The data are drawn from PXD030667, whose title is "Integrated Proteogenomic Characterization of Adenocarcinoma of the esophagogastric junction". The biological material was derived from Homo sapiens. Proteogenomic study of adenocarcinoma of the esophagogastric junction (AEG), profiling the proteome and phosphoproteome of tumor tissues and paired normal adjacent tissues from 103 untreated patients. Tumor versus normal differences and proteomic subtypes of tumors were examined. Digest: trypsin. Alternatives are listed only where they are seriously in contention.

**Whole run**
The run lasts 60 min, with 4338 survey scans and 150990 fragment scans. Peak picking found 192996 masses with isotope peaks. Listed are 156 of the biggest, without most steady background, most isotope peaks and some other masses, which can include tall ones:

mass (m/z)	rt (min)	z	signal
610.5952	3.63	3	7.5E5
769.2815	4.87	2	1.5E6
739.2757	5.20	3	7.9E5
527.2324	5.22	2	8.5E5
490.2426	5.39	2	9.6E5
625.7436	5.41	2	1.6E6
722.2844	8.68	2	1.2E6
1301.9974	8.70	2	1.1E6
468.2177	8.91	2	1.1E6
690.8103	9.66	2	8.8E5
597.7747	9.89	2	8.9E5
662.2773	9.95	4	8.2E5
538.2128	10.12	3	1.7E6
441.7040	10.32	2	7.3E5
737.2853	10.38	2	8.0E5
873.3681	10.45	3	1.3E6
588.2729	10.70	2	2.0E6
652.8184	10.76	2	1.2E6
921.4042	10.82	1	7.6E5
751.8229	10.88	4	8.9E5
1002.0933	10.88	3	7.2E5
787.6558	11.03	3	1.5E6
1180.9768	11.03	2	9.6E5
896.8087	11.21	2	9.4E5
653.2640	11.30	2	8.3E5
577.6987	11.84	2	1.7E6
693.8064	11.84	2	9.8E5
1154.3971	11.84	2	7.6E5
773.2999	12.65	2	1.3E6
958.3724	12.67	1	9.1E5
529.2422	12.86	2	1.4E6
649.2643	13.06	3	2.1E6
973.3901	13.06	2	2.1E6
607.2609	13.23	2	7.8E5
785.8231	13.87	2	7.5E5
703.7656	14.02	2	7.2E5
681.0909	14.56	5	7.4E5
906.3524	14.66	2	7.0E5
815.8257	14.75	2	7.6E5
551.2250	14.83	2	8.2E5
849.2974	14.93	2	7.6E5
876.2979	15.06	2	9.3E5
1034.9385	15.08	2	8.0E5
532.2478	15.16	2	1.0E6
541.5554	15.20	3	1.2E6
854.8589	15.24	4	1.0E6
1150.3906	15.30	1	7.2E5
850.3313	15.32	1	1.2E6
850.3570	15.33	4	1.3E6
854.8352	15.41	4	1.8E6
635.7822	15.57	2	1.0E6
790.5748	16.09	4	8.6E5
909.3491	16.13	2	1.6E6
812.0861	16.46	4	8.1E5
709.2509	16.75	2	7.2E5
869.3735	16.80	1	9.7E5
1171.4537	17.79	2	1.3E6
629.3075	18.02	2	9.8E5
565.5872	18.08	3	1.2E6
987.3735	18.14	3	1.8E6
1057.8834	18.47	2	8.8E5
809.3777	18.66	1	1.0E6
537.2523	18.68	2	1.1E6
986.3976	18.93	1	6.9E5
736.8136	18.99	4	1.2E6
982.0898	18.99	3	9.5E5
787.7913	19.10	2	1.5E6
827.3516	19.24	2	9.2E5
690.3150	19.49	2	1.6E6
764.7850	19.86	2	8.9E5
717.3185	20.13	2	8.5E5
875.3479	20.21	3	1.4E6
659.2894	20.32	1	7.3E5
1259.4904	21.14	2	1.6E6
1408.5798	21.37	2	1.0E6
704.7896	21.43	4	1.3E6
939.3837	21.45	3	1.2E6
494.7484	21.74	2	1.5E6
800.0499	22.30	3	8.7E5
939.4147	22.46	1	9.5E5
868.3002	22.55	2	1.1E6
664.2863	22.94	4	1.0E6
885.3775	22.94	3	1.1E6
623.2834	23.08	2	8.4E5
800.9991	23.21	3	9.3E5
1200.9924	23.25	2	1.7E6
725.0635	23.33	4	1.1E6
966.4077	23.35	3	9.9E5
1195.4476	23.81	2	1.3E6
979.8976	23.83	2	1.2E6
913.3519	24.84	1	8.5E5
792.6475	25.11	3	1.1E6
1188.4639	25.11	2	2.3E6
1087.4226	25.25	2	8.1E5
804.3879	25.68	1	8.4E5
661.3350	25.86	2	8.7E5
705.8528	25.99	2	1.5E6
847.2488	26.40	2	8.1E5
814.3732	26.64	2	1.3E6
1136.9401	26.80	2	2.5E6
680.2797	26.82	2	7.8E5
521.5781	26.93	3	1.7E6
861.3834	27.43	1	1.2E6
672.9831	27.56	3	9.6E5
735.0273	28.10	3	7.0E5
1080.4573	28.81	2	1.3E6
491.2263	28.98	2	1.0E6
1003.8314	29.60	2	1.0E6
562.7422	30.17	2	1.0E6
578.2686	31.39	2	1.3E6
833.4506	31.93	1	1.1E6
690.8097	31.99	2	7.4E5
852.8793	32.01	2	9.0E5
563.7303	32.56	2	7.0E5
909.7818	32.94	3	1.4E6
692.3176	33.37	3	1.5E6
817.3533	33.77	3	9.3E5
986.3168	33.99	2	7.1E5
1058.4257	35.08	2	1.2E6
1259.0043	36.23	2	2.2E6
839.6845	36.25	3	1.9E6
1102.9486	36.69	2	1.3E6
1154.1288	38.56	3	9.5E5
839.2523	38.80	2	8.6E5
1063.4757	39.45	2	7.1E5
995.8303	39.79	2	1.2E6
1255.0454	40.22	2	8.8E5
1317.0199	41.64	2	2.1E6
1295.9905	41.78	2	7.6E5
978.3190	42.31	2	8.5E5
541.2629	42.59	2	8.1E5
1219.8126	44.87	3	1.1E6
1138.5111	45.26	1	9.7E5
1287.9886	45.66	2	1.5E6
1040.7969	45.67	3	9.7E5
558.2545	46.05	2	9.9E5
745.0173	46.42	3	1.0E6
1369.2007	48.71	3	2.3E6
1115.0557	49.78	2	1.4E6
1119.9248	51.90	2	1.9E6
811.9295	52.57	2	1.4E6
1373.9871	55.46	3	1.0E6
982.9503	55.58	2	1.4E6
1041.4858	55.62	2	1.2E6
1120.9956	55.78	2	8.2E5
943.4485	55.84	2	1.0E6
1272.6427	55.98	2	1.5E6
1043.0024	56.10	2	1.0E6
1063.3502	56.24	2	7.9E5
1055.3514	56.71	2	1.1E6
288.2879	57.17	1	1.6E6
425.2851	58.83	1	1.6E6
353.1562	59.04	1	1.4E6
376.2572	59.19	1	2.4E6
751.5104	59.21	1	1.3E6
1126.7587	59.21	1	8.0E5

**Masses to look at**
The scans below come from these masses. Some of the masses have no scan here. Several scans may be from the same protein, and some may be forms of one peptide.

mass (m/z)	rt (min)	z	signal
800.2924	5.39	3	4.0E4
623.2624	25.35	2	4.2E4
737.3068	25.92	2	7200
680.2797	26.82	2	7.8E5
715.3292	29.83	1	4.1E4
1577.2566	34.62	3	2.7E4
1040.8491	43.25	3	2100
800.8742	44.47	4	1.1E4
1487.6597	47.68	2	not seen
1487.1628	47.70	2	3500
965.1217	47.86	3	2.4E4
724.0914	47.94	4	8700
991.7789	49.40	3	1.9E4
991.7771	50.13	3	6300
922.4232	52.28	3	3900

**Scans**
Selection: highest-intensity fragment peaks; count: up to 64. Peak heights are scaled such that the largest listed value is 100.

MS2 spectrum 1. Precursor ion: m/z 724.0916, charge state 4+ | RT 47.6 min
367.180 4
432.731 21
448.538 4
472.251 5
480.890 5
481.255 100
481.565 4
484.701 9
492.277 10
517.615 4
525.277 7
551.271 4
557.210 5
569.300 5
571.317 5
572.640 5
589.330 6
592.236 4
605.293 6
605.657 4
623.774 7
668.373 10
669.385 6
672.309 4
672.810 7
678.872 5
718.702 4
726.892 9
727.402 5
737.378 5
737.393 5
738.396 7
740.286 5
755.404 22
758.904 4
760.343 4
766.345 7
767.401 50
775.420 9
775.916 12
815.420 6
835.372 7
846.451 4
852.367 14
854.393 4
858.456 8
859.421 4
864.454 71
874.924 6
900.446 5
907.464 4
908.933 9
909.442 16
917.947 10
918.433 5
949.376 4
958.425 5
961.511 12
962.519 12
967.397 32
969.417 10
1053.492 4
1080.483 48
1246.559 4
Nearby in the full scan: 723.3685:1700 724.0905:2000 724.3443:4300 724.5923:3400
Putative IDs:
  EVHDELEDLPS[+79.9663]PPPPLSPPPTTSPHK, fairly high
Source protein: Gephyrin (GPHN, Q9NQX3)
Peak identities: [(569.300, "y(5)"), (767.401, "y(7)"), (864.454, "y(8)"), (432.731, "y(8)^2"), (961.511, "y(9)"), (481.255, "y(9)^2"), (726.892, "y(14)^2"), (775.420, "y(15)^2"), (605.293, "y(17)^3"), (852.367, "b(7)"), (967.397, "b(8)"), (1080.483, "b(9)"), (846.451, "y(8)-H2O"), (472.251, "y(9)-H2O^2"), (858.456, "y(17)-H3PO4^2"), (592.236, "b(5)-H2O"), (949.376, "b(8)-H2O"), (1246.559, "b(11)-H3PO4"), (623.774, "b(11)-H3PO4^2"), (672.309, "b(12)-H3PO4^2"), (917.947, "b(17)-H3PO4^2"), (492.277, "PPPLS internal"), (589.330, "PPPPLS internal"), (775.916, "y(15)^2 13C"), (962.519, "y(9) 13C")]

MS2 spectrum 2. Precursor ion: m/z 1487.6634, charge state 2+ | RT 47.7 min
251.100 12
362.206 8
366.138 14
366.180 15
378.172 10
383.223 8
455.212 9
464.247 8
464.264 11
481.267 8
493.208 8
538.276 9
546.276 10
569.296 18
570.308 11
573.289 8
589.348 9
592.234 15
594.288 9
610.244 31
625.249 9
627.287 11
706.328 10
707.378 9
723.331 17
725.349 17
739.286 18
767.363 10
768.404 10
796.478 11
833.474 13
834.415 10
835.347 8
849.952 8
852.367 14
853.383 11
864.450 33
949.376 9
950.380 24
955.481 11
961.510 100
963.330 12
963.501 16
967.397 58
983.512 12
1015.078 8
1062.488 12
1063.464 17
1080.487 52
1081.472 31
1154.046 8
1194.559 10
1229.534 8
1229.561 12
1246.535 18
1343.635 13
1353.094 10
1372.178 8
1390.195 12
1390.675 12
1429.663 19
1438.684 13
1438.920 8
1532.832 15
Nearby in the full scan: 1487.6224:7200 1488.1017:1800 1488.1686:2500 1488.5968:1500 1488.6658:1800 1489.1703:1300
Putative IDs:
  EVHDELEDLPS[+79.9663]PPPPLS[+79.9663]PPPTTSPHK with an M+1 precursor, fairly high
Source protein: Gephyrin (GPHN, Q9NQX3)
Peak identities: [(569.296, "y(5)"), (864.450, "y(8)"), (961.510, "y(9)"), (366.180, "b(3)"), (610.244, "b(5)"), (723.331, "b(6)"), (852.367, "b(7)"), (967.397, "b(8)"), (1080.487, "b(9)"), (592.234, "b(5)-H2O"), (949.376, "b(8)-H2O"), (1062.488, "b(9)-H2O"), (1246.535, "b(11)-H3PO4"), (1343.635, "b(12)-H3PO4"), (1154.046, "b(21)-H3PO4^2"), (455.212, "EDLP internal"), (950.380, "b(8)-H2O 13C")]

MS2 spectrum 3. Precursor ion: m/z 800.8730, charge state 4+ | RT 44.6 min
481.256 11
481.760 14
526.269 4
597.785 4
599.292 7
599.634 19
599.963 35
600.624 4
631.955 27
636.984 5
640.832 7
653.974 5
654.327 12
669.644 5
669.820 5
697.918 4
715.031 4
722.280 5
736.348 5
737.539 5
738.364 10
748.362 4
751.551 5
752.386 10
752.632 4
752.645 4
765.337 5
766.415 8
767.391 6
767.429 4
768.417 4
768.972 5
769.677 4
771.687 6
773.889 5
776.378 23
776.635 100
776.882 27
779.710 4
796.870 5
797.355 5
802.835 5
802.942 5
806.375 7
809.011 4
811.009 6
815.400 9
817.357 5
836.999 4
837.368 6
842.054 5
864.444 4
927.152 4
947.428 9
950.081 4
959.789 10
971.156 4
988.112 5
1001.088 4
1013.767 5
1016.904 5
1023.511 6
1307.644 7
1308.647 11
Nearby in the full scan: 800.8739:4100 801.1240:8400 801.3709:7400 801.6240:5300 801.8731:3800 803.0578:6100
Against scan 1, this peptide measures about 307.13 Da heavier. The peaks in common include scan 1's y(7), y(8) and y(9)^2.
Putative IDs:
  VKEVHDELEDLPS[+79.9663]PPPPLS[+79.9663]PPPTTSPHK, fairly high
Source protein: Gephyrin (GPHN, Q9NQX3)
Peak identities: [(767.391, "y(7)"), (864.444, "y(8)"), (481.256, "y(9)^2"), (669.820, "y(12)^2"), (815.400, "y(15)^2"), (947.428, "y(17)^2"), (631.955, "y(17)^3"), (669.644, "y(18)^3"), (597.785, "b(10)^2"), (1307.644, "b(11)"), (654.327, "b(11)^2"), (653.974, "b(17)^3"), (766.415, "y(15)-H3PO4^2"), (776.378, "prec-H3PO4^4")]

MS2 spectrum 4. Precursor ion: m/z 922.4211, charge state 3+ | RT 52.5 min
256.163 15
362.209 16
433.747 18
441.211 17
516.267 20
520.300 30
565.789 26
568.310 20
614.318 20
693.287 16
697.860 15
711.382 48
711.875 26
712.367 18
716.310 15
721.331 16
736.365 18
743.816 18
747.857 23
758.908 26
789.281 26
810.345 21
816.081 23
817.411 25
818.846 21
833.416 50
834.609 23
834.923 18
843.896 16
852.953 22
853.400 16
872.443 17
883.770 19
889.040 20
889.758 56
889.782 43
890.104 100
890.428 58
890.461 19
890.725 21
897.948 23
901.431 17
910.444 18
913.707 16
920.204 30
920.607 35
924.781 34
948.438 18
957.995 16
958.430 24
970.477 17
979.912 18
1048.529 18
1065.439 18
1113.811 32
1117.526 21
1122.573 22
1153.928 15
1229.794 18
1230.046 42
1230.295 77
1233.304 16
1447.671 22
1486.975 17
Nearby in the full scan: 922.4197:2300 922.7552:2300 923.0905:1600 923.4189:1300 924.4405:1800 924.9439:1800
Putative IDs:
  EVHDELEDLPS[+79.9663]PPPPLSPPPTTSPH, low
Source protein: Gephyrin (GPHN, Q9NQX3), if the peptide is right
Peak identities: [(441.211, "y(4)"), (736.365, "y(7)"), (833.416, "y(8)"), (565.789, "y(11)^2"), (614.318, "y(12)^2"), (711.382, "y(14)^2"), (948.438, "y(18)-H2O^2"), (889.758, "prec-H3PO4^3")]

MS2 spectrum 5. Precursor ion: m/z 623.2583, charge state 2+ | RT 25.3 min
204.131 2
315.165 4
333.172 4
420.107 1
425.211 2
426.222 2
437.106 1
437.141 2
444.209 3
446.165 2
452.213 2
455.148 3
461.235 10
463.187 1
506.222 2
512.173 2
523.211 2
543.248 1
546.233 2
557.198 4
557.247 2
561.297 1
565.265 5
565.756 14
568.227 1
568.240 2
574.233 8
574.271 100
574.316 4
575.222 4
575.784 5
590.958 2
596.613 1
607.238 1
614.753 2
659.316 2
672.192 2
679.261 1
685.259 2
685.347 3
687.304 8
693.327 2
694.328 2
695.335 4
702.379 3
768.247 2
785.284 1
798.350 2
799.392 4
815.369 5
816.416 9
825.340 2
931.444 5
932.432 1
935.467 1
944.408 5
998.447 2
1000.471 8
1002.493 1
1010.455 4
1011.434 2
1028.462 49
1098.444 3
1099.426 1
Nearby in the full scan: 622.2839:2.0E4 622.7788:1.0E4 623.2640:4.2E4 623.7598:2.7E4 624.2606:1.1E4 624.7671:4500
Putative IDs:
  FS[+79.9663]DNQLQEGK, high
Source protein: Transgelin-2 (TAGLN2, P37802)
Peak identities: [(204.131, "y(2)"), (333.172, "y(3)"), (461.235, "y(4)"), (574.316, "y(5)"), (702.379, "y(6)"), (816.416, "y(7)"), (931.444, "y(8)"), (1098.444, "y(9)"), (672.192, "b(5)"), (785.284, "b(6)"), (1099.426, "b(9)"), (315.165, "y(3)-H2O"), (444.209, "y(4)-NH3"), (685.347, "y(6)-NH3"), (799.392, "y(7)-NH3"), (1000.471, "y(9)-H3PO4"), (446.165, "b(4)-H3PO4"), (574.233, "b(5)-H3PO4"), (687.304, "b(6)-H3PO4"), (768.247, "b(6)-NH3"), (815.369, "b(7)-H3PO4"), (944.408, "b(8)-H3PO4"), (574.271, "prec-H3PO4^2"), (614.753, "prec-NH3^2")]

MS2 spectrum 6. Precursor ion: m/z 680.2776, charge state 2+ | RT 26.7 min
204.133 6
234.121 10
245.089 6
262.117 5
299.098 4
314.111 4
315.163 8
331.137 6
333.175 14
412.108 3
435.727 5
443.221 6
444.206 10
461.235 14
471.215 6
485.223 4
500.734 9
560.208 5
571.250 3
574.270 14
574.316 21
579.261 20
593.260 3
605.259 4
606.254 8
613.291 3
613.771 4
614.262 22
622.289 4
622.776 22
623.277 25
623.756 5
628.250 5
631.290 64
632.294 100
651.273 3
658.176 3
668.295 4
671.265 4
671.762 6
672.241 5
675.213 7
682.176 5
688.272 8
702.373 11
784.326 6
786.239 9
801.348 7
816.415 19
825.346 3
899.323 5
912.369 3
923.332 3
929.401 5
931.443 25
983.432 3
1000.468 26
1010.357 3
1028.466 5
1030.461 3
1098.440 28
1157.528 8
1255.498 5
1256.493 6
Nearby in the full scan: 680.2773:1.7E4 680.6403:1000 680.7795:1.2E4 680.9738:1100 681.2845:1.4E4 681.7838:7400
Against scan 5, this peptide measures about 114.04 Da heavier. Recurring here: scan 5's y(2), y(3), y(4), y(5), y(6), y(7), y(8) and y(9). Moved by the same mass: that scan's b(5) to 786.239 (b(6) here), b(6) to 899.323 (b(7) here).
Putative IDs:
  NFS[+79.9663]DNQLQEGK, high
Source protein: Transgelin-2 (TAGLN2, P37802)
Peak identities: [(204.133, "y(2)"), (333.175, "y(3)"), (461.235, "y(4)"), (574.316, "y(5)"), (702.373, "y(6)"), (816.415, "y(7)"), (931.443, "y(8)"), (1098.440, "y(9)"), (262.117, "b(2)"), (658.176, "b(5)"), (786.239, "b(6)"), (899.323, "b(7)"), (315.163, "y(3)-H2O"), (443.221, "y(4)-H2O"), (444.206, "y(4)-NH3"), (1000.468, "y(9)-H3PO4"), (500.734, "y(9)-H3PO4^2"), (574.270, "y(10)-H3PO4^2"), (245.089, "b(2)-NH3"), (331.137, "b(3)-H3PO4"), (560.208, "b(5)-H3PO4"), (801.348, "b(7)-H3PO4"), (929.401, "b(8)-H3PO4"), (1010.357, "b(8)-NH3"), (234.121, "a(2)"), (631.290, "prec-H3PO4^2"), (671.762, "prec-NH3^2"), (471.215, "DNQL internal")]

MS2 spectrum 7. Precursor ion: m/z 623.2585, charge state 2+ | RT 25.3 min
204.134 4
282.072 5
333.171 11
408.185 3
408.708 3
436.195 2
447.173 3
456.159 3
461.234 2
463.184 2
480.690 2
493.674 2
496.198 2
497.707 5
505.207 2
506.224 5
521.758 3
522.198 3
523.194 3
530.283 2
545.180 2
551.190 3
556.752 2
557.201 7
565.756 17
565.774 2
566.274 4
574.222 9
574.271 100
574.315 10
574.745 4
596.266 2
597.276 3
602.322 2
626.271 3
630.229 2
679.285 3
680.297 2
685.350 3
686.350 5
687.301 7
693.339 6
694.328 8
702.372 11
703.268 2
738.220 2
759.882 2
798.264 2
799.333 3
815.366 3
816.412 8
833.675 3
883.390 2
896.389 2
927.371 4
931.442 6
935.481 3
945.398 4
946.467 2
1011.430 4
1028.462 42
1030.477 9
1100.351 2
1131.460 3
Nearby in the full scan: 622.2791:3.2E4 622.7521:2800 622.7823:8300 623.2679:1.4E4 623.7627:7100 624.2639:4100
Same precursor as scan 5 and at about the same time. The peaks in common include scan 5's y(2), y(3), y(4), y(5), y(6), y(7) and y(8).
Putative IDs:
  FS[+79.9663]DNQLQEGK, high
Source protein: Transgelin-2 (TAGLN2, P37802)
Peak identities: [(204.134, "y(2)"), (333.171, "y(3)"), (461.234, "y(4)"), (574.315, "y(5)"), (702.372, "y(6)"), (816.412, "y(7)"), (408.708, "y(7)^2"), (931.442, "y(8)"), (685.350, "y(6)-NH3"), (574.222, "b(5)-H3PO4"), (687.301, "b(6)-H3PO4"), (815.366, "b(7)-H3PO4"), (574.271, "prec-H3PO4^2")]

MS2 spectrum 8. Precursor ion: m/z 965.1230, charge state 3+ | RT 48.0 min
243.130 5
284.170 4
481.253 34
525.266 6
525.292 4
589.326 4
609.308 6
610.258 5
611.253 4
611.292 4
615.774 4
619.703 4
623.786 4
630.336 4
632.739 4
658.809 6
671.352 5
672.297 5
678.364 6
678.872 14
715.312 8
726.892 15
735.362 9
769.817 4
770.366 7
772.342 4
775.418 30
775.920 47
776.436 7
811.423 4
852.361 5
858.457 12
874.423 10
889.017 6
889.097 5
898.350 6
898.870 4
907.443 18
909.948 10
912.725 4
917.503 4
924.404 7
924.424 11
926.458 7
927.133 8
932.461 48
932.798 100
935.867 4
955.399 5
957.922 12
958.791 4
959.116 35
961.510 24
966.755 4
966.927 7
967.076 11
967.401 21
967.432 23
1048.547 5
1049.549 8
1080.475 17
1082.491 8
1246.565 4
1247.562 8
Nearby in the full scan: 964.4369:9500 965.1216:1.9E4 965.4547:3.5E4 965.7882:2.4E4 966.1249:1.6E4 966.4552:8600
Same neutral mass as scan 1, at another charge and at about the same time. Recurring here: that scan's b(7), b(8), b(9), y(9), y(9)^2, y(14)^2 and y(15)^2.
Putative IDs:
  EVHDELEDLPS[+79.9663]PPPPLSPPPTTSPHK, fairly high
Source protein: Gephyrin (GPHN, Q9NQX3)
Peak identities: [(284.170, "y(2)"), (961.510, "y(9)"), (481.253, "y(9)^2"), (1048.547, "y(10)"), (678.364, "y(13)^2"), (726.892, "y(14)^2"), (775.418, "y(15)^2"), (907.443, "y(17)^2"), (852.361, "b(7)"), (967.401, "b(8)"), (1080.475, "b(9)"), (769.817, "b(13)^2"), (966.927, "b(17)^2"), (858.457, "y(17)-H3PO4^2"), (1246.565, "b(11)-H3PO4"), (623.786, "b(11)-H3PO4^2"), (672.297, "b(12)-H3PO4^2"), (874.423, "b(16)-H3PO4^2"), (957.922, "b(17)-H2O^2"), (932.461, "prec-H3PO4^3"), (959.116, "prec-H2O^3"), (775.920, "y(15)^2 13C"), (932.798, "prec-H3PO4^3 13C")]

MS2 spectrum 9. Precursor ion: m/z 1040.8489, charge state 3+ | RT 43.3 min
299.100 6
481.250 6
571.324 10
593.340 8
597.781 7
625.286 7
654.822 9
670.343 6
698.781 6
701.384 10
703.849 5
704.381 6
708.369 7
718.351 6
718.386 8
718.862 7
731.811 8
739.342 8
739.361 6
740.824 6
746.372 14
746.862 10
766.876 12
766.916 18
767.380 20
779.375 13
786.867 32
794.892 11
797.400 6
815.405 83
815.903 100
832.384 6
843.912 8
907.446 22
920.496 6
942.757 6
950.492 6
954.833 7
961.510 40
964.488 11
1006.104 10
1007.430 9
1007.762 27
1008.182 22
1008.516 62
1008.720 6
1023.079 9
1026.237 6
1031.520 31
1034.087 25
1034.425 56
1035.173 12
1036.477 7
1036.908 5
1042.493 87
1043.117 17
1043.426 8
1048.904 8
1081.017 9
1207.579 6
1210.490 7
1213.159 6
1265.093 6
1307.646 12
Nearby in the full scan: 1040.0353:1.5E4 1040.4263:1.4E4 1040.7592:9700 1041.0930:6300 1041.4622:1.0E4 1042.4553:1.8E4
Relative to scan 3, the neutral mass is about 79.94 Da lighter. Recurring here: scan 3's b(10)^2, b(11) and y(15)^2. Moved by the same mass, divided by the ion's charge: scan 3's y(17)^2 to 907.446.
Putative IDs:
  VKEVHDELEDLPSPPPPLS[+79.9663]PPPTTSPHK, fairly high
Source protein: Gephyrin (GPHN, Q9NQX3)
Peak identities: [(670.343, "y(6)"), (961.510, "y(9)"), (718.351, "y(13)^2"), (766.876, "y(14)^2"), (815.405, "y(15)^2"), (907.446, "y(17)^2"), (593.340, "b(5)"), (708.369, "b(6)"), (950.492, "b(8)"), (597.781, "b(10)^2"), (1307.646, "b(11)"), (746.372, "b(13)^2"), (794.892, "b(14)^2"), (1031.520, "b(19)-H3PO4^2"), (1008.182, "prec-H3PO4^3"), (1035.173, "prec-NH3^3"), (767.380, "y(14)^2 13C"), (815.903, "y(15)^2 13C"), (1008.516, "prec-H3PO4^3 13C")]

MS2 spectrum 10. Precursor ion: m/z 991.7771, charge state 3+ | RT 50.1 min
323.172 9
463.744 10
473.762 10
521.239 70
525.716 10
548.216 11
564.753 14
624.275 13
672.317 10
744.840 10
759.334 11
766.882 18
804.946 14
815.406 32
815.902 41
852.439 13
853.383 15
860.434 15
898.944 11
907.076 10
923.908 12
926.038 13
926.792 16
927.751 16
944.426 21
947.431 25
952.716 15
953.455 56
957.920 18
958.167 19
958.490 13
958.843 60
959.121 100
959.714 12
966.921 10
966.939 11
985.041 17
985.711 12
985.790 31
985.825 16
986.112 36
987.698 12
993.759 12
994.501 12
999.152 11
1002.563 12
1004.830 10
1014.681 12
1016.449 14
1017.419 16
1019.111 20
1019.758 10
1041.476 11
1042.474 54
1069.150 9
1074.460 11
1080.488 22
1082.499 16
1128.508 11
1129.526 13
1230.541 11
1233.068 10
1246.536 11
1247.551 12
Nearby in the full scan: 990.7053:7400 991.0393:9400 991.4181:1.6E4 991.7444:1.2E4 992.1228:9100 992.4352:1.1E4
Relative to scan 8, the neutral mass is about 79.96 Da heavier. Recurring here: scan 8's b(9) and b(17)^2. Shifted by that mass, divided by the ion's charge: scan 8's y(9) to 1041.476, y(9)^2 to 521.239, y(10) to 1128.508, y(14)^2 to 766.882, y(15)^2 to 815.406.
Putative IDs:
  EVHDELEDLPS[+79.9663]PPPPLSPPPTTS[+79.9663]PHK, medium
Source protein: Gephyrin (GPHN, Q9NQX3), if the peptide is right
Peak identities: [(548.216, "y(4)"), (944.426, "y(8)"), (1041.476, "y(9)"), (521.239, "y(9)^2"), (1128.508, "y(10)"), (564.753, "y(10)^2"), (766.882, "y(14)^2"), (815.406, "y(15)^2"), (947.431, "y(17)^2"), (1080.488, "b(9)"), (966.939, "b(17)^2"), (1246.536, "b(11)-H3PO4"), (672.317, "b(12)-H3PO4^2"), (957.920, "b(17)-H2O^2"), (959.121, "prec-H3PO4^3"), (985.790, "prec-H2O^3"), (986.112, "prec-NH3^3"), (815.902, "y(15)^2 13C")]

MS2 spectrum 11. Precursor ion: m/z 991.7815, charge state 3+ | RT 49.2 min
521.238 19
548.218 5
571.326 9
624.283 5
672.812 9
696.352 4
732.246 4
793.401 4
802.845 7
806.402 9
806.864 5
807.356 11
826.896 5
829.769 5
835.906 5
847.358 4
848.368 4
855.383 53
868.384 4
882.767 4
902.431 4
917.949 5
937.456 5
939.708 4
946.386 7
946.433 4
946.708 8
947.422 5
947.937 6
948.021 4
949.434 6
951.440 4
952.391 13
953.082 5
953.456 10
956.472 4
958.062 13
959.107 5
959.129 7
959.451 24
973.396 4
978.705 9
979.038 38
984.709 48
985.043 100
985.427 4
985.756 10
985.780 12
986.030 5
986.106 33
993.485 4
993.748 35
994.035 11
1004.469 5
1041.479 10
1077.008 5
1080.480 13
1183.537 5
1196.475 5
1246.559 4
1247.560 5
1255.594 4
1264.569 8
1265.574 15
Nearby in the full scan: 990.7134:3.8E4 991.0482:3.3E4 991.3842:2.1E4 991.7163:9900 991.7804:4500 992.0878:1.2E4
Relative to scan 8, the neutral mass is about 79.98 Da heavier. The peaks in common include scan 8's b(9). Shifted by that mass, divided by the ion's charge: scan 8's y(9) to 1041.479, y(9)^2 to 521.238, y(17)^2 to 947.422.
Putative IDs:
  EVHDELEDLPSPPPPLS[+79.9663]PPPTTS[+79.9663]PHK, fairly high
Source protein: Gephyrin (GPHN, Q9NQX3)
Peak identities: [(548.218, "y(4)"), (847.358, "y(7)"), (1041.479, "y(9)"), (521.238, "y(9)^2"), (806.864, "y(14)^2"), (855.383, "y(15)^2"), (947.422, "y(17)^2"), (1080.480, "b(9)"), (1264.569, "b(11)"), (826.896, "b(15)^2"), (806.402, "y(15)-H3PO4^2"), (1077.008, "y(20)-H3PO4^2"), (1255.594, "y(23)-H3PO4^2"), (1246.559, "b(11)-H2O"), (917.949, "b(17)-H3PO4^2"), (959.129, "prec-H3PO4^3"), (985.780, "prec-H2O^3"), (986.106, "prec-NH3^3"), (1247.560, "b(11)-H2O 13C")]

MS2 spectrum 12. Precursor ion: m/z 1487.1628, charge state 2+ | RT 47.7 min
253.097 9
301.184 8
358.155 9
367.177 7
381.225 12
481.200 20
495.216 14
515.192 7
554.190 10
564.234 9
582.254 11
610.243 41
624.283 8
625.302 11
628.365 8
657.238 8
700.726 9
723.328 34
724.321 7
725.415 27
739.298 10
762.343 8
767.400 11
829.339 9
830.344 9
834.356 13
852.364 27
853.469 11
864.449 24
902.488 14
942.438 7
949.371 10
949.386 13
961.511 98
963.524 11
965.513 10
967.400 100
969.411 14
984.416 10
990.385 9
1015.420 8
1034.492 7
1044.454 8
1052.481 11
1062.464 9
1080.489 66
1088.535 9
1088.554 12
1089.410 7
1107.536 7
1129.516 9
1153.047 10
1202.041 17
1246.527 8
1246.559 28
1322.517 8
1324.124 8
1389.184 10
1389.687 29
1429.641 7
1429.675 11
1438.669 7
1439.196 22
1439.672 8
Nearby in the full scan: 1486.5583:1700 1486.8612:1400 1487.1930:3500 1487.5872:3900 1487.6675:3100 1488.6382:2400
Compared with scan 8, this peptide measures about 79.96 Da heavier. Recurring here: scan 8's b(7), b(8), b(9) and y(9).
Putative IDs:
  EVHDELEDLPS[+79.9663]PPPPLS[+79.9663]PPPTTSPHK, fairly high
Source protein: Gephyrin (GPHN, Q9NQX3)
Peak identities: [(381.225, "y(3)"), (767.400, "y(7)"), (864.449, "y(8)"), (961.511, "y(9)"), (481.200, "b(4)"), (610.243, "b(5)"), (723.328, "b(6)"), (852.364, "b(7)"), (967.400, "b(8)"), (1080.489, "b(9)"), (1052.481, "y(19)-H2O^2"), (1324.124, "y(24)-H3PO4^2"), (834.356, "b(7)-H2O"), (949.386, "b(8)-H2O"), (1062.464, "b(9)-H2O"), (1246.559, "b(11)-H3PO4"), (495.216, "HDEL internal")]

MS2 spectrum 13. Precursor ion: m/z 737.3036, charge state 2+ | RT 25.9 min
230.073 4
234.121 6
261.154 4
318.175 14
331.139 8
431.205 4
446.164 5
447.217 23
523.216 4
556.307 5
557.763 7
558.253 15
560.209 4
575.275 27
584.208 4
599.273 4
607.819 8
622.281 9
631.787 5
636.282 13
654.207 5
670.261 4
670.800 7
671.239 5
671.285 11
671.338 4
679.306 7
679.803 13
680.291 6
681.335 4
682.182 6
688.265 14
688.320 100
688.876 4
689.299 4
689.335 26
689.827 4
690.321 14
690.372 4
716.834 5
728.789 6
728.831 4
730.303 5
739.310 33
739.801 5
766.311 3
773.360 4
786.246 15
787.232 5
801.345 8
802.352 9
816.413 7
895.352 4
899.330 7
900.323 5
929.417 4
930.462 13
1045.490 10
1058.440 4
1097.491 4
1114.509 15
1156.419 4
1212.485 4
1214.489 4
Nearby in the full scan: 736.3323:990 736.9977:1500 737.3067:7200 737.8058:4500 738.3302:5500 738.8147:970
Relative to scan 6, this peptide measures about 114.05 Da heavier. Shared peaks include that scan's b(6) and b(7). Shifted by that mass: scan 6's y(2) to 318.175 (y(3) here), y(3) to 447.217 (y(4) here), y(4) to 575.275 (y(5) here), y(6) to 816.413 (y(7) here), y(7) to 930.462 (y(8) here).
Putative IDs:
  NFS[+79.9663]DNQLQEGKN, high
Source protein: Transgelin-2 (TAGLN2, P37802)
Peak identities: [(261.154, "y(2)"), (318.175, "y(3)"), (447.217, "y(4)"), (575.275, "y(5)"), (816.413, "y(7)"), (930.462, "y(8)"), (1045.490, "y(9)"), (1212.485, "y(10)"), (680.291, "y(11)^2"), (786.246, "b(6)"), (899.330, "b(7)"), (1156.419, "b(9)"), (671.285, "b(11)^2"), (558.253, "y(5)-NH3"), (671.338, "y(6)-NH3"), (1114.509, "y(10)-H3PO4"), (557.763, "y(10)-H3PO4^2"), (331.139, "b(3)-H3PO4"), (446.164, "b(4)-H3PO4"), (560.209, "b(5)-H3PO4"), (688.265, "b(6)-H3PO4"), (801.345, "b(7)-H3PO4"), (929.417, "b(8)-H3PO4"), (1058.440, "b(9)-H3PO4"), (622.281, "b(11)-H3PO4^2"), (234.121, "a(2)"), (688.320, "prec-H3PO4^2"), (728.789, "prec-NH3^2")]

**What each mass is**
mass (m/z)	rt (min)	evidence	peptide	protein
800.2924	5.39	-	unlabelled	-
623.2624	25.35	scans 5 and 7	FS[+79.9663]DNQLQEGK	TAGLN2
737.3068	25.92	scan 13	NFS[+79.9663]DNQLQEGKN	TAGLN2
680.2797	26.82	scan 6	NFS[+79.9663]DNQLQEGK	TAGLN2
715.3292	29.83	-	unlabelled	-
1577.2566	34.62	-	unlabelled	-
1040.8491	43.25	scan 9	VKEVHDELEDLPSPPPPLS[+79.9663]PPPTTSPHK	GPHN
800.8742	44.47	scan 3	VKEVHDELEDLPS[+79.9663]PPPPLS[+79.9663]PPPTTSPHK	GPHN
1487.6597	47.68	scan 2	EVHDELEDLPS[+79.9663]PPPPLS[+79.9663]PPPTTSPHK with an M+1 precursor	GPHN
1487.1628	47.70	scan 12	EVHDELEDLPS[+79.9663]PPPPLS[+79.9663]PPPTTSPHK	GPHN
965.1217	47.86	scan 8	EVHDELEDLPS[+79.9663]PPPPLSPPPTTSPHK	GPHN
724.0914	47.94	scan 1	EVHDELEDLPS[+79.9663]PPPPLSPPPTTSPHK	GPHN
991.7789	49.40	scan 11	EVHDELEDLPSPPPPLS[+79.9663]PPPTTS[+79.9663]PHK	GPHN
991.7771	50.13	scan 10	EVHDELEDLPS[+79.9663]PPPPLSPPPTTS[+79.9663]PHK (uncertain)	GPHN, if the peptide is right
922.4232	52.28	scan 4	EVHDELEDLPS[+79.9663]PPPPLSPPPTTSPH (only a guess)	GPHN, if the peptide is right

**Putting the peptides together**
- Scans 1, 2, 3, 8, 9, 11 and 12: 2 peptides of Gephyrin (GPHN, Q9NQX3). These scans cover residues 176-203 of its 736 residues. Scans 4 and 10 may belong here too.
- Scans 5, 6, 7 and 13: 3 peptides of Transgelin-2 (TAGLN2, P37802). These scans cover residues 161-172 of its 199 residues.